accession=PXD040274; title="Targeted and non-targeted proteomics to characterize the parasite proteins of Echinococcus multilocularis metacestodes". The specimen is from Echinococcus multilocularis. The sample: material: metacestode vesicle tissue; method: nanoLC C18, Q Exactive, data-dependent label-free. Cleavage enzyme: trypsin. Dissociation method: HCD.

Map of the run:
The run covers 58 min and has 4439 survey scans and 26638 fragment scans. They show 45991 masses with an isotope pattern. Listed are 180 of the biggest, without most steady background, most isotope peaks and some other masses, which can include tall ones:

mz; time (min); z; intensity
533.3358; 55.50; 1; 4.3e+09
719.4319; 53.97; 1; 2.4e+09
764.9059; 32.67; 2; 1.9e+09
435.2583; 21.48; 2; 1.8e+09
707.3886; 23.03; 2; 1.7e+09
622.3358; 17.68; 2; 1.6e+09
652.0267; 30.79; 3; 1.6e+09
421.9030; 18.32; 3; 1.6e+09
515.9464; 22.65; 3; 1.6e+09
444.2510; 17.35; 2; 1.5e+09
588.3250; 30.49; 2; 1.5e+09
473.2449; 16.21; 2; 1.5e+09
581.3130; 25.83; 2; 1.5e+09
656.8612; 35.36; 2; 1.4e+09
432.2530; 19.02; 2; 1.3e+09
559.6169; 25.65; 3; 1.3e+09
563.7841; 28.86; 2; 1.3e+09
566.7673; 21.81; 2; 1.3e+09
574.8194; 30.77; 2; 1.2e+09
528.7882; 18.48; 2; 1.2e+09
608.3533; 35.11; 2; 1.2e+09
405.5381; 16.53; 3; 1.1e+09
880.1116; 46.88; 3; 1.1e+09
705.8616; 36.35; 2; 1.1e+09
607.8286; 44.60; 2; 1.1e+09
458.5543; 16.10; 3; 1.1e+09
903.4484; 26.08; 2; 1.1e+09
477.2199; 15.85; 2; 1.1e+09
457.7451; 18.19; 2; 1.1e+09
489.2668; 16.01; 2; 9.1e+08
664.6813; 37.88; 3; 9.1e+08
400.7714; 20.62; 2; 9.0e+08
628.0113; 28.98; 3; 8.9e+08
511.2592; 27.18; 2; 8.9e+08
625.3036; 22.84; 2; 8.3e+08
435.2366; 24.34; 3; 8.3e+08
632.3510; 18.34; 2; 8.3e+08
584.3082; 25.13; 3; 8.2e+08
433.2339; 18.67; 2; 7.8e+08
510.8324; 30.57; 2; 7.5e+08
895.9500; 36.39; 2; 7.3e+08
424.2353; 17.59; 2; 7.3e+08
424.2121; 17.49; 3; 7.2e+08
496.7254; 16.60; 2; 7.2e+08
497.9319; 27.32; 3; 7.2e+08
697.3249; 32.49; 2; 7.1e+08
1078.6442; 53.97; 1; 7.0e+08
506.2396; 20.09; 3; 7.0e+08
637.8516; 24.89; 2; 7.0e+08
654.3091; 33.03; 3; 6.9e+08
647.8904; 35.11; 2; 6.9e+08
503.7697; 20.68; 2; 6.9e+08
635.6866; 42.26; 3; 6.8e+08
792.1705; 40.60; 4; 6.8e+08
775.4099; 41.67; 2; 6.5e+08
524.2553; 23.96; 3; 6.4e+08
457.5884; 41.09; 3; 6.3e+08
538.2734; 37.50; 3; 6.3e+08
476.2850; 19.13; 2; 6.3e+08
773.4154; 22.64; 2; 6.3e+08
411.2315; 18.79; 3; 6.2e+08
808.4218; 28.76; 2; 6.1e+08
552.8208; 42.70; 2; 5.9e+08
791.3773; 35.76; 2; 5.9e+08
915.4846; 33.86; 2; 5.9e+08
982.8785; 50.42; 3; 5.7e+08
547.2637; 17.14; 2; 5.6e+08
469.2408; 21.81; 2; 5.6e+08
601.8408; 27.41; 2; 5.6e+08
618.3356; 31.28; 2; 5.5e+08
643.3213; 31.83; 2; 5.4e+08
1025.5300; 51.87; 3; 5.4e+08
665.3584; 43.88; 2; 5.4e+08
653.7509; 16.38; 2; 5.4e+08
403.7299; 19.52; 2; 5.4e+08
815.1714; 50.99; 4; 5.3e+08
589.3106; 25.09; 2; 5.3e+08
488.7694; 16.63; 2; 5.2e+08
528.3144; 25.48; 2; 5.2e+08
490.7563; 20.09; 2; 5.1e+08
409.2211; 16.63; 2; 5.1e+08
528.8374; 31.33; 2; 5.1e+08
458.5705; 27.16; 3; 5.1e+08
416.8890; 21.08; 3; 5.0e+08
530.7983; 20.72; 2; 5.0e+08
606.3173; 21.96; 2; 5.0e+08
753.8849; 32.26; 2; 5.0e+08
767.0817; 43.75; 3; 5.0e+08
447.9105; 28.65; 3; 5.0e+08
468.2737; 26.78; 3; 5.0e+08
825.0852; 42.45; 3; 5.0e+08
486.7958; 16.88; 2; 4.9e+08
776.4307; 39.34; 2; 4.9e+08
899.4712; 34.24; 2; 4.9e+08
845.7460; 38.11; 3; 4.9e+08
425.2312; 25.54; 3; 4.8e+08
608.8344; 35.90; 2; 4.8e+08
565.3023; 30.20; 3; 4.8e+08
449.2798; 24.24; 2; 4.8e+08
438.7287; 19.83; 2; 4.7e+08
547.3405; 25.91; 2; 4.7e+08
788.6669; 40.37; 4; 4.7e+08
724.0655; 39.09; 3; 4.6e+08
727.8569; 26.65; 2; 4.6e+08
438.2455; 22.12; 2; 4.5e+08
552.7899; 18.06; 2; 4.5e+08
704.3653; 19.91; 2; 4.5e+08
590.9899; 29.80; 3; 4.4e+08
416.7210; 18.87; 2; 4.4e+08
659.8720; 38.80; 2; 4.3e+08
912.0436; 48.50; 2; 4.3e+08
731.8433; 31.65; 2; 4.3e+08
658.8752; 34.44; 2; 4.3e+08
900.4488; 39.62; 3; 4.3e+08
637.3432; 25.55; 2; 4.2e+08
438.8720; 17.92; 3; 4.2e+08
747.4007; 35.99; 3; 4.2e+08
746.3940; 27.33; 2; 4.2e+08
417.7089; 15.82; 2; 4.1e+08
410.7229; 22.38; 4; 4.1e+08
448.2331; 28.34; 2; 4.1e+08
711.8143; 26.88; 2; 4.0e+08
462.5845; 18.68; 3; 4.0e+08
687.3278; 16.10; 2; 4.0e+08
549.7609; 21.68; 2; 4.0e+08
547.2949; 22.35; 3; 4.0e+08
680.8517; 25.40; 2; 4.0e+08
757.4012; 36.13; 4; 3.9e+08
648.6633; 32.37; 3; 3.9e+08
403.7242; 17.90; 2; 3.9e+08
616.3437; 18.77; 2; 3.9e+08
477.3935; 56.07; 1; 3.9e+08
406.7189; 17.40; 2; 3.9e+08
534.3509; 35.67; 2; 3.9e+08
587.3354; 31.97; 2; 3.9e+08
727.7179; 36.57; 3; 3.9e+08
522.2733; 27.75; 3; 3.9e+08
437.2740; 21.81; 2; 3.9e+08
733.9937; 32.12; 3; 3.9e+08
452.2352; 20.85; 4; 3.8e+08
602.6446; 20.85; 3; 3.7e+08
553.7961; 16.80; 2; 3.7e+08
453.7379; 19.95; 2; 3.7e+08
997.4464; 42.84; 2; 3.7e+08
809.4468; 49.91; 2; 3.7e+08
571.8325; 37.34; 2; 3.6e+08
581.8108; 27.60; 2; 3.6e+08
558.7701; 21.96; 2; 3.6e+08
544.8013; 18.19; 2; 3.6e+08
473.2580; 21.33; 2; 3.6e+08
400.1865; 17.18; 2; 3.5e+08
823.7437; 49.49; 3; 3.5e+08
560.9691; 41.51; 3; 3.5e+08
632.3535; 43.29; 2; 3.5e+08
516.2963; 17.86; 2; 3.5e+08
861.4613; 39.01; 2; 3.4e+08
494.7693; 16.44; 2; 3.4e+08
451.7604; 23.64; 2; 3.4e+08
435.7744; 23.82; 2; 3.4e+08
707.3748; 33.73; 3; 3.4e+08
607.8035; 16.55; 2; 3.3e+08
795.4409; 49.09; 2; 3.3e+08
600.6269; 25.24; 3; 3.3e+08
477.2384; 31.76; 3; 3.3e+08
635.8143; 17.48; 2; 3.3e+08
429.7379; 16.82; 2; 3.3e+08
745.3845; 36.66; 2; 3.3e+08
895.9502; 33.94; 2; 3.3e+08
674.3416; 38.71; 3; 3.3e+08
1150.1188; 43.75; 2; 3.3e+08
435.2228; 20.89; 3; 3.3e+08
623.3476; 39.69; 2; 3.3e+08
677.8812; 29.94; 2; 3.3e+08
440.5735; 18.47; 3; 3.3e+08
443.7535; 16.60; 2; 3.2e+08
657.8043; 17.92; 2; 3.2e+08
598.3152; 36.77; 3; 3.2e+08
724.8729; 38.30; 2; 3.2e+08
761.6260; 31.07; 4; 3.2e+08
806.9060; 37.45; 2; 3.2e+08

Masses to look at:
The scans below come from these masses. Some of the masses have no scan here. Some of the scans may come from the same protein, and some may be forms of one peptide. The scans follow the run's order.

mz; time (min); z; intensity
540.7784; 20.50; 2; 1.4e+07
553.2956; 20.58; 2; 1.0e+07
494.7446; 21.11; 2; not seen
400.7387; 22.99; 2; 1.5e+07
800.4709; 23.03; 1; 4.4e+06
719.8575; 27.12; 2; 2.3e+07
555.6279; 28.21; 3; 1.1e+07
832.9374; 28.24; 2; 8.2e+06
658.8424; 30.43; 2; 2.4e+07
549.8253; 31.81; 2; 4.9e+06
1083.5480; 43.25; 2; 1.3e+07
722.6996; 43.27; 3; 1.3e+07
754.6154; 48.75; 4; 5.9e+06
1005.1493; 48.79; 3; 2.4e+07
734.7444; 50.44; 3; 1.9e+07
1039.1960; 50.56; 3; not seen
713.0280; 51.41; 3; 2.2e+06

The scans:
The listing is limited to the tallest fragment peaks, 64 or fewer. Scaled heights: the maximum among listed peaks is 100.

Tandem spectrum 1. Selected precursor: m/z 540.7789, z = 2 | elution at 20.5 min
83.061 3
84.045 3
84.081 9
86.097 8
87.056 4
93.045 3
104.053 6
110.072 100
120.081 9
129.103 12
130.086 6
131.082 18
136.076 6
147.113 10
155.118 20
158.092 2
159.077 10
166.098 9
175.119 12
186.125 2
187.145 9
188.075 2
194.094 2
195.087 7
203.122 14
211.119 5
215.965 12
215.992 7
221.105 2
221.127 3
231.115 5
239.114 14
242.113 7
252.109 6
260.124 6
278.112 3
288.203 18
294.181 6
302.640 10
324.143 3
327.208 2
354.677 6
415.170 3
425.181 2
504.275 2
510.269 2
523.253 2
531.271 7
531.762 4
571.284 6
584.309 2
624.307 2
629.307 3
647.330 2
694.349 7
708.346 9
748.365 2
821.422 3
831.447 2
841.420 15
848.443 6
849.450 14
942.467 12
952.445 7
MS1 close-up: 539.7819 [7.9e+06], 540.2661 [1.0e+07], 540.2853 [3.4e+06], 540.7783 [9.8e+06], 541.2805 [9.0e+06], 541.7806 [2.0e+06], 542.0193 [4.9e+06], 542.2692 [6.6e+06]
Leading candidate: SATIHNYFK (confidence 99%)
Peak labels:
84.081 → Imm-K-NH3
86.097 → Imm-L/I
87.056 → Imm-N
110.072 → Imm-H
120.081 → Imm-F
129.103 → y1-H2O+
130.086 → y1-NH3+
131.082 → a2+
136.076 → Imm-Y
147.113 → y1+
159.077 → b2+
242.113 → b3-H2O+
252.109 → internal HN
260.124 → b3+
278.112 → internal NY
294.181 → y2+
354.677 → y5++
415.170 → internal HNY
425.181 → internal NYF
510.269 → b5+
571.284 → y4+
624.307 → b6+
708.346 → y5+
821.422 → y6+

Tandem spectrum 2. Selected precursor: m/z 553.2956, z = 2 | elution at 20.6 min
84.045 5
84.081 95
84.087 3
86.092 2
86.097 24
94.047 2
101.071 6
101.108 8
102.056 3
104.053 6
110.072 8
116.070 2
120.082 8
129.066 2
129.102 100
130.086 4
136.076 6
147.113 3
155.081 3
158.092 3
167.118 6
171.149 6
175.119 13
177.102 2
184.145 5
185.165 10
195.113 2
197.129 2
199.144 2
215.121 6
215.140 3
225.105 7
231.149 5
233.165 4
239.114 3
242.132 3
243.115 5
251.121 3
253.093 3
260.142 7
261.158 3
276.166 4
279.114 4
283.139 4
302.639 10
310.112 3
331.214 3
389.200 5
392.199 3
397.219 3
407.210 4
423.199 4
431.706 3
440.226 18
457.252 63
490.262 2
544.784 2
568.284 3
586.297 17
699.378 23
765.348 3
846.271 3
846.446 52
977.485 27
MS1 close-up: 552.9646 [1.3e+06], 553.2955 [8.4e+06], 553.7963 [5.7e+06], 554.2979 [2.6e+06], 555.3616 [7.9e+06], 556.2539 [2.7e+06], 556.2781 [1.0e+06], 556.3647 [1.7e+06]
Leading candidate: KMFLEPGQR (confidence 99%)
Peak labels:
84.045 → Imm-E-H2O
84.081 → Imm-K-NH3
86.097 → Imm-L/I
101.071 → Imm-Q
101.108 → a1+
102.056 → Imm-E
104.053 → Imm-M
120.082 → Imm-F
155.081 → internal PG
158.092 → y1-NH3+
175.119 → y1+
233.165 → internal FL-CO
242.132 → b2-H2O+
243.115 → b2-NH3+
251.121 → internal MF-CO
260.142 → b2+
261.158 → internal FL
279.114 → internal MF
283.139 → internal PGQ
389.200 → b3-H2O+
392.199 → internal MFL
407.210 → b3+
440.226 → y4-NH3+
457.252 → y4+
544.784 → prec-NH3++
568.284 → y5-H2O+
586.297 → y5+
699.378 → y6+
846.446 → y7+
977.485 → y8+

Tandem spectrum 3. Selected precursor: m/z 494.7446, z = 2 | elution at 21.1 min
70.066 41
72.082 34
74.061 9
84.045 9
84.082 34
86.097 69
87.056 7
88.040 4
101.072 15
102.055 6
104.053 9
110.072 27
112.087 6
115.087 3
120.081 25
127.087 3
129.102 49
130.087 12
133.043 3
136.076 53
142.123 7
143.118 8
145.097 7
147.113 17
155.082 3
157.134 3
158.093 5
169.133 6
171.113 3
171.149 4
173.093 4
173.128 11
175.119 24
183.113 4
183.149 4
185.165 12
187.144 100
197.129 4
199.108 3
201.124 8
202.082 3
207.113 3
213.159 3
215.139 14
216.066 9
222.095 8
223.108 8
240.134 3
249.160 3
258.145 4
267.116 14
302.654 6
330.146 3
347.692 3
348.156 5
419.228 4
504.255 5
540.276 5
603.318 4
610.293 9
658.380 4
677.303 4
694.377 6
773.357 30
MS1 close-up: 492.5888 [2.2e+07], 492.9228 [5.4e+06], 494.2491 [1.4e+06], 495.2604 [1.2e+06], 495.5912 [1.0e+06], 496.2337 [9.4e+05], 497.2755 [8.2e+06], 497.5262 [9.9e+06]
Leading candidate: MYPSYVTK (confidence 85%)
Peak labels:
70.066 → Imm-P
72.082 → Imm-V
74.061 → Imm-T
84.082 → Imm-K-NH3
104.053 → Imm-M
129.102 → y1-H2O+
130.087 → y1-NH3+
136.076 → Imm-Y
147.113 → y1+
267.116 → a2+
330.146 → internal YPS-H2O
347.692 → y6++
348.156 → internal YPS
694.377 → y6+

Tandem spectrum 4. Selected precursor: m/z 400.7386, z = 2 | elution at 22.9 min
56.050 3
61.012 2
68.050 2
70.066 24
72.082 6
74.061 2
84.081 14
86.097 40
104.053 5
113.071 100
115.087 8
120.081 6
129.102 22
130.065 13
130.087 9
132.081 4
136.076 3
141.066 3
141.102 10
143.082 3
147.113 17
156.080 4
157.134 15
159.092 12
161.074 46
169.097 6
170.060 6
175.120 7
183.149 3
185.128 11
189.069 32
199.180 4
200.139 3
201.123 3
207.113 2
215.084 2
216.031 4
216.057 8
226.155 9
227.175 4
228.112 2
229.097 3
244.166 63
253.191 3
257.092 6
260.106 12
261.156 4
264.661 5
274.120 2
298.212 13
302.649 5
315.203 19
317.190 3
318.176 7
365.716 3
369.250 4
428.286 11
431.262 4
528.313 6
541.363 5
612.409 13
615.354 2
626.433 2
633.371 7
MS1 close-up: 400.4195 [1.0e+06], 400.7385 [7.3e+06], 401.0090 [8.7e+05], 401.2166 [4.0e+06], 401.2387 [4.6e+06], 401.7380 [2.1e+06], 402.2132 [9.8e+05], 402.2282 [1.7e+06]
Leading candidate: GMAIIAPK (confidence 99%)
Peak labels:
70.066 → Imm-P
84.081 → Imm-K-NH3
86.097 → Imm-L/I
104.053 → Imm-M
129.102 → y1-H2O+
130.087 → y1-NH3+
141.102 → internal AP-CO
147.113 → y1+
157.134 → internal AI-CO
161.074 → a2+
169.097 → internal AP
185.128 → internal AI
189.069 → b2+
199.180 → internal II-CO
226.155 → y2-H2O+
227.175 → internal II
244.166 → y2+
260.106 → b3+
298.212 → internal AII
315.203 → y3+
369.250 → internal AIIA
428.286 → y4+
612.409 → y6+

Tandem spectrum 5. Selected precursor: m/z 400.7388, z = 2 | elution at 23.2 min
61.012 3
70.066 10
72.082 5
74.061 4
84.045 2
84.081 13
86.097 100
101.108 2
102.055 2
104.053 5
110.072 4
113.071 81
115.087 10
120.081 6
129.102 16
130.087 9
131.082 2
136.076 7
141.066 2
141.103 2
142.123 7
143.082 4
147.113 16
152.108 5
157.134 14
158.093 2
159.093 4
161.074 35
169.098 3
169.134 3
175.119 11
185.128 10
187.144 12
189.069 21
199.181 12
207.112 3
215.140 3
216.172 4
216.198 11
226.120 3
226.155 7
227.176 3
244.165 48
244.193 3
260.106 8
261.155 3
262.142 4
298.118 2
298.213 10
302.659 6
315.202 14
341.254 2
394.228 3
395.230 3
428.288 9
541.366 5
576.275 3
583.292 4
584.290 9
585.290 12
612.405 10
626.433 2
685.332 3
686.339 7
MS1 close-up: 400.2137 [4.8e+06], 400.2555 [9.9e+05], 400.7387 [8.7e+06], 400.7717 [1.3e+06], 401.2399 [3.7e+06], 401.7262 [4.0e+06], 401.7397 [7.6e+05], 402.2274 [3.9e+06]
Same precursor as scan 4 and at about the same time. The peaks in common include scan 4's b2+, b3+, y1+, y2+, y3+, y4+ and y6+.
Leading candidate: GMAIIAPK (confidence 99%)
Peak labels:
70.066 → Imm-P
84.081 → Imm-K-NH3
86.097 → Imm-L/I
101.108 → Imm-K
104.053 → Imm-M
129.102 → y1-H2O+
130.087 → y1-NH3+
141.103 → internal AP-CO
147.113 → y1+
157.134 → internal AI-CO
161.074 → a2+
169.098 → internal AP
185.128 → internal AI
189.069 → b2+
199.181 → internal II-CO
226.155 → y2-H2O+
227.176 → internal II
244.165 → y2+
260.106 → b3+
298.213 → internal AII
315.202 → y3+
428.288 → y4+
541.366 → y5+
612.405 → y6+

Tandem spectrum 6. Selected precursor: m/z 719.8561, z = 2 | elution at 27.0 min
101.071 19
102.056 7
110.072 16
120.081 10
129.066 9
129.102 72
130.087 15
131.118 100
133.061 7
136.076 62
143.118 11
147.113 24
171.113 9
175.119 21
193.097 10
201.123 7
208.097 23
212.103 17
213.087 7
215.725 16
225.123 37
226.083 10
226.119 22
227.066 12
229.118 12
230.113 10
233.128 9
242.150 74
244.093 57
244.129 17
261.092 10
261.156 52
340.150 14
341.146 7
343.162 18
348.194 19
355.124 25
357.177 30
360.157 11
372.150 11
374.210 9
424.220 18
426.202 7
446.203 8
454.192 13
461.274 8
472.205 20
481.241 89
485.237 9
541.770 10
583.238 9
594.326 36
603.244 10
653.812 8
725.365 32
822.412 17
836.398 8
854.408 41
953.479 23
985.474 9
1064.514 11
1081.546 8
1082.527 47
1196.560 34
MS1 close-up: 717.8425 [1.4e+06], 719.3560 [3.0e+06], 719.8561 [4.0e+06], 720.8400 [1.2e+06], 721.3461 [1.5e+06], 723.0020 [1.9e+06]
Leading candidate: LQDQVEMIGYNK via the M+1 peak (confidence 99%)
Peak labels:
101.071 → Imm-Q
102.056 → Imm-E
129.102 → y1-H2O+
130.087 → y1-NH3+
136.076 → Imm-Y
143.118 → internal IG-CO
147.113 → y1+
171.113 → internal IG
201.123 → internal VE-CO
225.123 → b2-NH3+
229.118 → internal VE
242.150 → b2+
244.093 → internal QD
244.129 → y2-NH3+
261.092 → internal EM
261.156 → y2+
340.150 → b3-NH3+
343.162 → internal DQV
357.177 → b3+
360.157 → internal VEM
372.150 → internal QDQ
424.220 → y3+
472.205 → internal DQVE
481.241 → y4+
485.237 → b4+
594.326 → y5+
653.812 → y11-H2O++
725.365 → y6+
836.398 → y7-H2O+
854.408 → y7+
953.479 → y8+
1064.514 → y9-NH3+
1081.546 → y9+
1196.560 → y10+

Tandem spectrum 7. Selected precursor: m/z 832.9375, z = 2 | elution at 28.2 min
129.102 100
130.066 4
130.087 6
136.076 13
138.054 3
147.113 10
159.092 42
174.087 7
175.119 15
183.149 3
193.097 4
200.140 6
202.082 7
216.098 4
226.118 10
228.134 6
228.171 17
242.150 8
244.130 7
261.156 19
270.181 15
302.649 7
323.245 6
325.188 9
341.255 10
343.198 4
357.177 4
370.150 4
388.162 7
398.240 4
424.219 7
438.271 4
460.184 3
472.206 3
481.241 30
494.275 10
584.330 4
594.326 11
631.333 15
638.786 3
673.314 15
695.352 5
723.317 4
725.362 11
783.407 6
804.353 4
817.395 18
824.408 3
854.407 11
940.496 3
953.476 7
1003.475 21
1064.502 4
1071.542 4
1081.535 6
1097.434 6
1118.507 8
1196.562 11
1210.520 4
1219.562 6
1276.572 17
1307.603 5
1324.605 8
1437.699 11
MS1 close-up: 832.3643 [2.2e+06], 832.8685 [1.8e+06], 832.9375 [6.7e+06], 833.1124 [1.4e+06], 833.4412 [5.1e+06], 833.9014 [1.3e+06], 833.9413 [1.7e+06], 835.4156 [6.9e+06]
Leading candidate: VKLQDQVEMIGYNK (confidence 99%)
Peak labels:
129.102 → y1-H2O+
130.087 → y1-NH3+
136.076 → Imm-Y
147.113 → y1+
228.171 → b2+
244.130 → y2-NH3+
261.156 → y2+
323.245 → b3-H2O+
341.255 → b3+
357.177 → internal LQD
424.219 → y3+
472.206 → internal DQVE
481.241 → y4+
594.326 → y5+
725.362 → y6+
783.407 → y13++
854.407 → y7+
953.476 → y8+
1064.502 → y9-NH3+
1071.542 → b9+
1081.535 → y9+
1196.562 → y10+
1307.603 → y11-NH3+
1437.699 → y12+
Further peaks fit a co-eluting peptide: NSWGTDWGEHGYVR, 2+, precursor 832.36. Ions: y1+ 175.119, b2+ 202.082, b3+ 388.162, y4+ 494.275, y5+ 631.333, y7+ 817.395, y8+ 1003.475, y9+ 1118.507, y11+ 1276.572

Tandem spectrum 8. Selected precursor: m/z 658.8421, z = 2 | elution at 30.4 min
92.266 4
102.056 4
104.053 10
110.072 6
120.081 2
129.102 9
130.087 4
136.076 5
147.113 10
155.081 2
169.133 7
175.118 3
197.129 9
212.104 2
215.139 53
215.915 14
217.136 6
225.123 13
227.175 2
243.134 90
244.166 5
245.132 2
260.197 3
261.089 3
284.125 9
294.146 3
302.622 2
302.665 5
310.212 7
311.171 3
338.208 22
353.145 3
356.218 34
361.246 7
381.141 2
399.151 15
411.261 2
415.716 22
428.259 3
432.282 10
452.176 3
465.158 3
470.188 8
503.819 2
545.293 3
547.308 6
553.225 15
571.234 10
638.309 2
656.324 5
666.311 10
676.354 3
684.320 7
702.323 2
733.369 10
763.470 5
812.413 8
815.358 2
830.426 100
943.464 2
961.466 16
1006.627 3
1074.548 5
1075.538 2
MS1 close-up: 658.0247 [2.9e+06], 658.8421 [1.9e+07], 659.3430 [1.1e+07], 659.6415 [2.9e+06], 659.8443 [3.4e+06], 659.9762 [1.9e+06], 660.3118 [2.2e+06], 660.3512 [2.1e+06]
Leading candidate: ELLMPGEDATIK (confidence 99%)
Peak labels:
102.056 → a1+
104.053 → Imm-M
129.102 → y1-H2O+
130.087 → y1-NH3+
147.113 → y1+
155.081 → internal PG
215.139 → a2+
217.136 → internal LM-CO
225.123 → b2-H2O+
227.175 → internal LL
243.134 → b2+
245.132 → internal LM
260.197 → y2+
284.125 → internal PGE
338.208 → b3-H2O+
356.218 → b3+
361.246 → y3+
399.151 → internal PGED
415.716 → y8++
432.282 → y4+
470.188 → internal PGEDA
547.308 → y5+
571.234 → internal PGEDAT
676.354 → y6+
733.369 → y7+
812.413 → y8-H2O+
830.426 → y8+
943.464 → y9-H2O+
961.466 → y9+
1074.548 → y10+

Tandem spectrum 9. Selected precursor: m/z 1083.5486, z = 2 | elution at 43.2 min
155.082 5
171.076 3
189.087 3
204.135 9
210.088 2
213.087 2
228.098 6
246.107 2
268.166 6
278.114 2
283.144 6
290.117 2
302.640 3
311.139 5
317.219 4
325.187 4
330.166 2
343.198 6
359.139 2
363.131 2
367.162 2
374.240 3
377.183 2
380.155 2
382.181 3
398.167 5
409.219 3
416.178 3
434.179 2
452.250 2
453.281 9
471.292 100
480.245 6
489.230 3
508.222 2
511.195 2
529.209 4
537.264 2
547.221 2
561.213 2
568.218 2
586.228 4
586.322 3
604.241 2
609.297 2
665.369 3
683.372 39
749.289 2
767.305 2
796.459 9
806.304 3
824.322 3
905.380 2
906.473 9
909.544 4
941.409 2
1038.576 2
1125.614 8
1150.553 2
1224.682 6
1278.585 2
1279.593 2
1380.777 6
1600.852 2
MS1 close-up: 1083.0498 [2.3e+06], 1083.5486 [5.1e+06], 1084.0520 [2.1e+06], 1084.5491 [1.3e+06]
Leading candidate: STGSTMGYGVVSELLPDPGLGK via the M+1 peak (confidence 99%)
Peak labels:
155.082 → internal PG
171.076 → b2-H2O+
189.087 → b2+
204.135 → y2+
213.087 → internal PD
228.098 → b3-H2O+
246.107 → b3+
268.166 → internal PGL
278.114 → internal GYG
290.117 → internal TMG
317.219 → y3+
325.187 → internal PGLG
330.166 → internal SEL
343.198 → internal GVVS
367.162 → internal PDPG
374.240 → y4+
377.183 → internal GYGV
416.178 → b5-H2O+
471.292 → y5+
480.245 → internal PDPGL
537.264 → internal PDPGLG
547.221 → b6-H2O+
586.322 → y6+
604.241 → b7-H2O+
665.369 → y7-H2O+
683.372 → y7+
767.305 → b8-H2O+
796.459 → y8+
824.322 → b9-H2O+
909.544 → y9+
941.409 → b10+
1038.576 → y10+
1125.614 → y11+
1224.682 → y12+
1380.777 → y14+
1600.852 → y16+

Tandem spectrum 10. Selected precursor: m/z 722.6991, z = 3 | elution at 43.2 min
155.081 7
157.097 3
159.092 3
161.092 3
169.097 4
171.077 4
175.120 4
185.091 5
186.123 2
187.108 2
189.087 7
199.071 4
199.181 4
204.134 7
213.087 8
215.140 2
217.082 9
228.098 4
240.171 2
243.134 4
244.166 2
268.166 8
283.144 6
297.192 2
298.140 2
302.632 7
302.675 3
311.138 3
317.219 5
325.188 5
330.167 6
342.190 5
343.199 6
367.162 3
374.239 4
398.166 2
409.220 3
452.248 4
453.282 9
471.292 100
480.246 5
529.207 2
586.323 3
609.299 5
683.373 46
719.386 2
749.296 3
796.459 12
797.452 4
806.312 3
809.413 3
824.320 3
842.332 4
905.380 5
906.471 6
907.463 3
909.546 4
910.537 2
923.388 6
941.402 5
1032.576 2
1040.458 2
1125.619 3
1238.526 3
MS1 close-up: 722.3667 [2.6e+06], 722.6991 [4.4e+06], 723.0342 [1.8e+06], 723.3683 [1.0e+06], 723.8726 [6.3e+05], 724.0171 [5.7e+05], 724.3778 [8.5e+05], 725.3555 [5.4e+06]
Leading candidate: STGSTMGYGVVSELLPDPGLGK via the M+1 peak (confidence 99%)
Peak labels:
155.081 → internal PG
157.097 → internal GV
161.092 → a2+
171.077 → b2-H2O+
185.091 → internal PD-CO
186.123 → y2-H2O+
187.108 → y2-NH3+
189.087 → b2+
199.071 → internal SE-H2O
204.134 → y2+
213.087 → internal PD
215.140 → internal EL-CO
217.082 → internal SE
228.098 → b3-H2O+
243.134 → internal EL
268.166 → internal PGL
317.219 → y3+
325.188 → internal PGLG
330.167 → internal SEL
342.190 → y7++
343.199 → internal GVVS
367.162 → internal PDPG
374.239 → y4+
471.292 → y5+
480.246 → internal PDPGL
586.323 → y6+
683.373 → y7+
796.459 → y8+
824.320 → b9-H2O+
842.332 → b9+
909.546 → y9+
923.388 → b10-H2O+
941.402 → b10+
1040.458 → b11+
1125.619 → y11+
1238.526 → b13-H2O+

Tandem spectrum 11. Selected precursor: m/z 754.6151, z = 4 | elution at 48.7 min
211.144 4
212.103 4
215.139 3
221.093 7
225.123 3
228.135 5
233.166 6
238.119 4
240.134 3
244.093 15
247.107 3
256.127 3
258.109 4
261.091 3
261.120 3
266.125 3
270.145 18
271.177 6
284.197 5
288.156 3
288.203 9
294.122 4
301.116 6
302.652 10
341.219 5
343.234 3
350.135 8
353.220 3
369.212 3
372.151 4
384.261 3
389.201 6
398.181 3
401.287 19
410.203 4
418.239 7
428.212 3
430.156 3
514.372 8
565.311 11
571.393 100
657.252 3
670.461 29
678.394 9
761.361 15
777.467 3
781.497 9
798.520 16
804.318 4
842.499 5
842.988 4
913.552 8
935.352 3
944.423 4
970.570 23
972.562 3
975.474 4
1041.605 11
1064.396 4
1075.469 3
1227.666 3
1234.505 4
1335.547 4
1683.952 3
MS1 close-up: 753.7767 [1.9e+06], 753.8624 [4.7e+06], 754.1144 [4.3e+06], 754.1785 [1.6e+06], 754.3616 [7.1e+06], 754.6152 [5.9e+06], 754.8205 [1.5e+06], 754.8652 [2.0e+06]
Leading candidate: STVTGIEMFHQMMEYGEAGDQVGILLR via the M+3 peak (confidence 90%)
Peak labels:
221.093 → internal YG
228.135 → internal QV
244.093 → internal DQ
258.109 → internal GEA
261.091 → internal EM
266.125 → internal HQ
270.145 → b3-H2O+
271.177 → y2-NH3+
284.197 → internal GIL
288.156 → b3+
288.203 → y2+
301.116 → internal GDQ
350.135 → internal EYG
372.151 → internal AGDQ
384.261 → y3-NH3+
389.201 → b4+
401.287 → y3+
428.212 → b5-H2O+
514.372 → y4+
571.393 → y5+
670.461 → y6+
781.497 → y7-NH3+
798.520 → y7+
913.552 → y8+
970.570 → y9+
1041.605 → y10+
1227.666 → y12+

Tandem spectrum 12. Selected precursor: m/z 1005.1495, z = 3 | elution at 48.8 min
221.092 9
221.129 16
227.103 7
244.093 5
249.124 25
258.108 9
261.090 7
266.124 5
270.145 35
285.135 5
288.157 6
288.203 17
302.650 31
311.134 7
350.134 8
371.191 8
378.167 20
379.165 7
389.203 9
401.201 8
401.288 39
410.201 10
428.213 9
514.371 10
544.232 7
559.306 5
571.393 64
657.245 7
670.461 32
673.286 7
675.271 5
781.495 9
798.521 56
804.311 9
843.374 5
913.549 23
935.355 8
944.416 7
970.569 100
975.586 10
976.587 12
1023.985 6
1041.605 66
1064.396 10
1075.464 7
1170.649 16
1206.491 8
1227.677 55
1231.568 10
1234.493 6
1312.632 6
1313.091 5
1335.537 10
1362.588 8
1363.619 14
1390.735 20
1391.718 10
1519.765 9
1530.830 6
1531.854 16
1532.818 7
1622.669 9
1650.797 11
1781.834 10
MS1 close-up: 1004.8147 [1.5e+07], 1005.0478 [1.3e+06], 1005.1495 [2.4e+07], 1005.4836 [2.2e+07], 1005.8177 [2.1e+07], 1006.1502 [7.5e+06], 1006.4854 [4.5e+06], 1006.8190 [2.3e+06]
Leading candidate: STVTGIEMFHQMMEYGEAGDQVGILLR via the M+1 peak (confidence 99%)
Peak labels:
221.092 → internal YG
244.093 → internal DQ
258.108 → internal GEA
261.090 → internal EM
266.124 → internal HQ
270.145 → b3-H2O+
285.135 → internal FH
288.157 → b3+
288.203 → y2+
350.134 → internal EYG
371.191 → b4-H2O+
389.203 → b4+
401.201 → internal TGIE
401.288 → y3+
428.213 → b5-H2O+
514.371 → y4+
544.232 → internal MFHQ
559.306 → b6+
571.393 → y5+
670.461 → y6+
781.495 → y7-NH3+
798.521 → y7+
913.549 → y8+
970.569 → y9+
1023.985 → y18++
1041.605 → y10+
1170.649 → y11+
1227.677 → y12+
1231.568 → b11+
1312.632 → y23++
1390.735 → y13+
1519.765 → y14+
1650.797 → y15+

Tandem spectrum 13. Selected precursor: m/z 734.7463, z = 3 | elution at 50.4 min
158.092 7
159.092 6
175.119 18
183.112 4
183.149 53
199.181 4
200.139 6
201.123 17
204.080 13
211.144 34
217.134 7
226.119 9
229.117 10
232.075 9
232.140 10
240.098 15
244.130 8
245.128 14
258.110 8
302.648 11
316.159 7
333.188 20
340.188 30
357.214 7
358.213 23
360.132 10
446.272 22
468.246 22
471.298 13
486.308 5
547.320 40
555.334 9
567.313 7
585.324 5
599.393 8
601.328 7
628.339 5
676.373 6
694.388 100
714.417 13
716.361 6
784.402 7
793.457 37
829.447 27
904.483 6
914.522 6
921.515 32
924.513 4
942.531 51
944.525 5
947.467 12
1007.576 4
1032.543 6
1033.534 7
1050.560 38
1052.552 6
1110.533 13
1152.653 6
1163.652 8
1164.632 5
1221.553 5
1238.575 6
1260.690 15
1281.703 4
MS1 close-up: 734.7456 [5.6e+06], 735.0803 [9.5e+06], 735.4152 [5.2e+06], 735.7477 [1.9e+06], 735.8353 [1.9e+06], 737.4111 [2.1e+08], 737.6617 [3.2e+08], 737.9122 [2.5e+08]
Leading candidate: DLDKPFLLPIEQVFTITGR (confidence 99%)
Peak labels:
158.092 → y1-NH3+
175.119 → y1+
183.149 → internal LP-CO
201.123 → a2+
211.144 → internal LP
217.134 → internal PF-CO
229.117 → b2+
232.140 → y2+
240.098 → internal EQ-H2O
244.130 → internal DK
245.128 → internal PF
258.110 → internal EQ
316.159 → y3-NH3+
333.188 → y3+
340.188 → internal PIE
357.214 → internal LDK
358.213 → internal PFL
446.272 → y4+
468.246 → internal PIEQ
471.298 → internal PFLL
486.308 → internal KPFL
547.320 → y5+
567.313 → internal PIEQV
676.373 → y6-H2O+
694.388 → y6+
716.361 → b6+
793.457 → y7+
829.447 → b7+
904.483 → y8-NH3+
921.515 → y8+
924.513 → b8-H2O+
942.531 → b8+
1032.543 → y9-H2O+
1033.534 → y9-NH3+
1050.560 → y9+
1152.653 → b10+
1163.652 → y10+
1260.690 → y11+
1281.703 → b11+

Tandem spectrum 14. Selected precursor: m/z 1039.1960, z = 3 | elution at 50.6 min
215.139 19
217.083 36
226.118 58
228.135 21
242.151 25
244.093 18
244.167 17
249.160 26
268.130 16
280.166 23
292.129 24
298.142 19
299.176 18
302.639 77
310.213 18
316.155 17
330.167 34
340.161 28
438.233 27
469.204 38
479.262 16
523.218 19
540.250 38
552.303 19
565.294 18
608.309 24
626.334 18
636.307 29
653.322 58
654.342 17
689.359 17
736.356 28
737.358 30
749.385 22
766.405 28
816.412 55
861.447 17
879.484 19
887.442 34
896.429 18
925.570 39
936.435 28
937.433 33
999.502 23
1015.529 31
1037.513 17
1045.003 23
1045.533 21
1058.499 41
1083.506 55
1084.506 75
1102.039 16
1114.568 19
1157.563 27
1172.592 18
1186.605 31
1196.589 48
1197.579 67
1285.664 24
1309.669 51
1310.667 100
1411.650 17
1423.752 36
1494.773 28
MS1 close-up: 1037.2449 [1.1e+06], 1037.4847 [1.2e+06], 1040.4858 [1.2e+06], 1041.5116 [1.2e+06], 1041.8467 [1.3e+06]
Leading candidate: no peptide assigned

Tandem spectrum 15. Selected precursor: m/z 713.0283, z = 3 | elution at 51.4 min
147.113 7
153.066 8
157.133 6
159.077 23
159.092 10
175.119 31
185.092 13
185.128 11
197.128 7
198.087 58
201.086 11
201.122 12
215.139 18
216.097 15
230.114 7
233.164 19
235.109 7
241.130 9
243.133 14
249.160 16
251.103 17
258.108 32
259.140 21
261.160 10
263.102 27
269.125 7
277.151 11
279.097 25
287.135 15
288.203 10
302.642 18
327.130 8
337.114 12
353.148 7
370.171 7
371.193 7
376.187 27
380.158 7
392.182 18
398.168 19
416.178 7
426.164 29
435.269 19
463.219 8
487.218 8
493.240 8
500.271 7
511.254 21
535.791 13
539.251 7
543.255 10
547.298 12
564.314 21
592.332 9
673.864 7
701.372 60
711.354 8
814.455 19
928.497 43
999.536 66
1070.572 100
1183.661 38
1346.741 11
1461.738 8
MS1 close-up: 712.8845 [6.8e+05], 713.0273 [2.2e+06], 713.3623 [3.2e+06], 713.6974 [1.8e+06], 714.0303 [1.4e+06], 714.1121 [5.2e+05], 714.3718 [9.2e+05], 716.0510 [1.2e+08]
Leading candidate: GTGAELFDYLAANIHEFLR (confidence 99%)
Peak labels:
157.133 → internal LA-CO
159.077 → b2+
175.119 → y1+
185.128 → internal LA
198.087 → b3-H2O+
201.086 → internal AE
215.139 → internal EL-CO
216.097 → b3+
230.114 → internal TGA
233.164 → internal LF-CO
235.109 → internal FD-CO
243.133 → internal EL
251.103 → internal DY-CO
258.108 → internal GAE
259.140 → a4+
261.160 → internal LF
263.102 → internal FD
269.125 → b4-H2O+
279.097 → internal DY
287.135 → b4+
288.203 → y2+
371.193 → internal GAEL
376.187 → internal LFD
392.182 → internal DYL
398.168 → b5-H2O+
416.178 → b5+
426.164 → internal FDY
435.269 → y3+
463.219 → internal DYLA
500.271 → y8++
511.254 → b6-H2O+
535.791 → y9++
539.251 → internal LFDY
564.314 → y4+
592.332 → y10++
673.864 → y11++
701.372 → y5+
814.455 → y6+
928.497 → y7+
999.536 → y8+
1070.572 → y9+
1183.661 → y10+
1461.738 → y12+

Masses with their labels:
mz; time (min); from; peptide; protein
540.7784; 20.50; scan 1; SATIHNYFK; Elongation factor Tu (A0A087VY79)
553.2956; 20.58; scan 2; KMFLEPGQR; Elongation factor Tu (A0A087VY79)
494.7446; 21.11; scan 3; MYPSYVTK; Phosphotransferase (A0A068Y0U4)
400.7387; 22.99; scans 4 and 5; GMAIIAPK; Elongation factor Tu (A0A087VY79)
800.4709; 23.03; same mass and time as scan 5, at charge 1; GMAIIAPK; Elongation factor Tu (A0A087VY79)
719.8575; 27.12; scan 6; LQDQVEMIGYNK via the M+1 peak; Elongation factor Tu (A0A087VY79)
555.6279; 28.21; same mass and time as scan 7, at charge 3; VKLQDQVEMIGYNK; Elongation factor Tu (A0A087VY79)
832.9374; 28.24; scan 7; VKLQDQVEMIGYNK; Elongation factor Tu (A0A087VY79)
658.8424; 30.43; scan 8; ELLMPGEDATIK; Elongation factor Tu (A0A087VY79)
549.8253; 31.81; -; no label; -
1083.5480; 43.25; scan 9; STGSTMGYGVVSELLPDPGLGK via the M+1 peak; Elongation factor Tu (A0A087VY79)
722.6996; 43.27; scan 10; STGSTMGYGVVSELLPDPGLGK via the M+1 peak; Elongation factor Tu (A0A087VY79)
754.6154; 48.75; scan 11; STVTGIEMFHQMMEYGEAGDQVGILLR via the M+3 peak; Elongation factor Tu (A0A087VY79)
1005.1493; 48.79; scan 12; STVTGIEMFHQMMEYGEAGDQVGILLR via the M+1 peak; Elongation factor Tu (A0A087VY79)
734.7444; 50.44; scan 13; DLDKPFLLPIEQVFTITGR; Elongation factor Tu (A0A087VY79)
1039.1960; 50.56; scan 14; no label; -
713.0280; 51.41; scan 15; GTGAELFDYLAANIHEFLR; Phosphotransferase (A0A068Y0U4)

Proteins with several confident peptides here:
- Scans 1, 2, 4, 5, 6, 7, 8, 9, 10, 11, 12 and 13: 9 peptides of Elongation factor Tu (EmuJ_000102600, A0A087VY79). These scans cover residues 244-262, 275-288, 292-318, 328-344, 387-398, 404-412 and 417-438 of its 441 residues.
- Scans 3 and 15: 2 peptides of Phosphotransferase (EmuJ_000571500, A0A068Y0U4). These scans cover residues 55-62 and 112-130 of its 462 residues.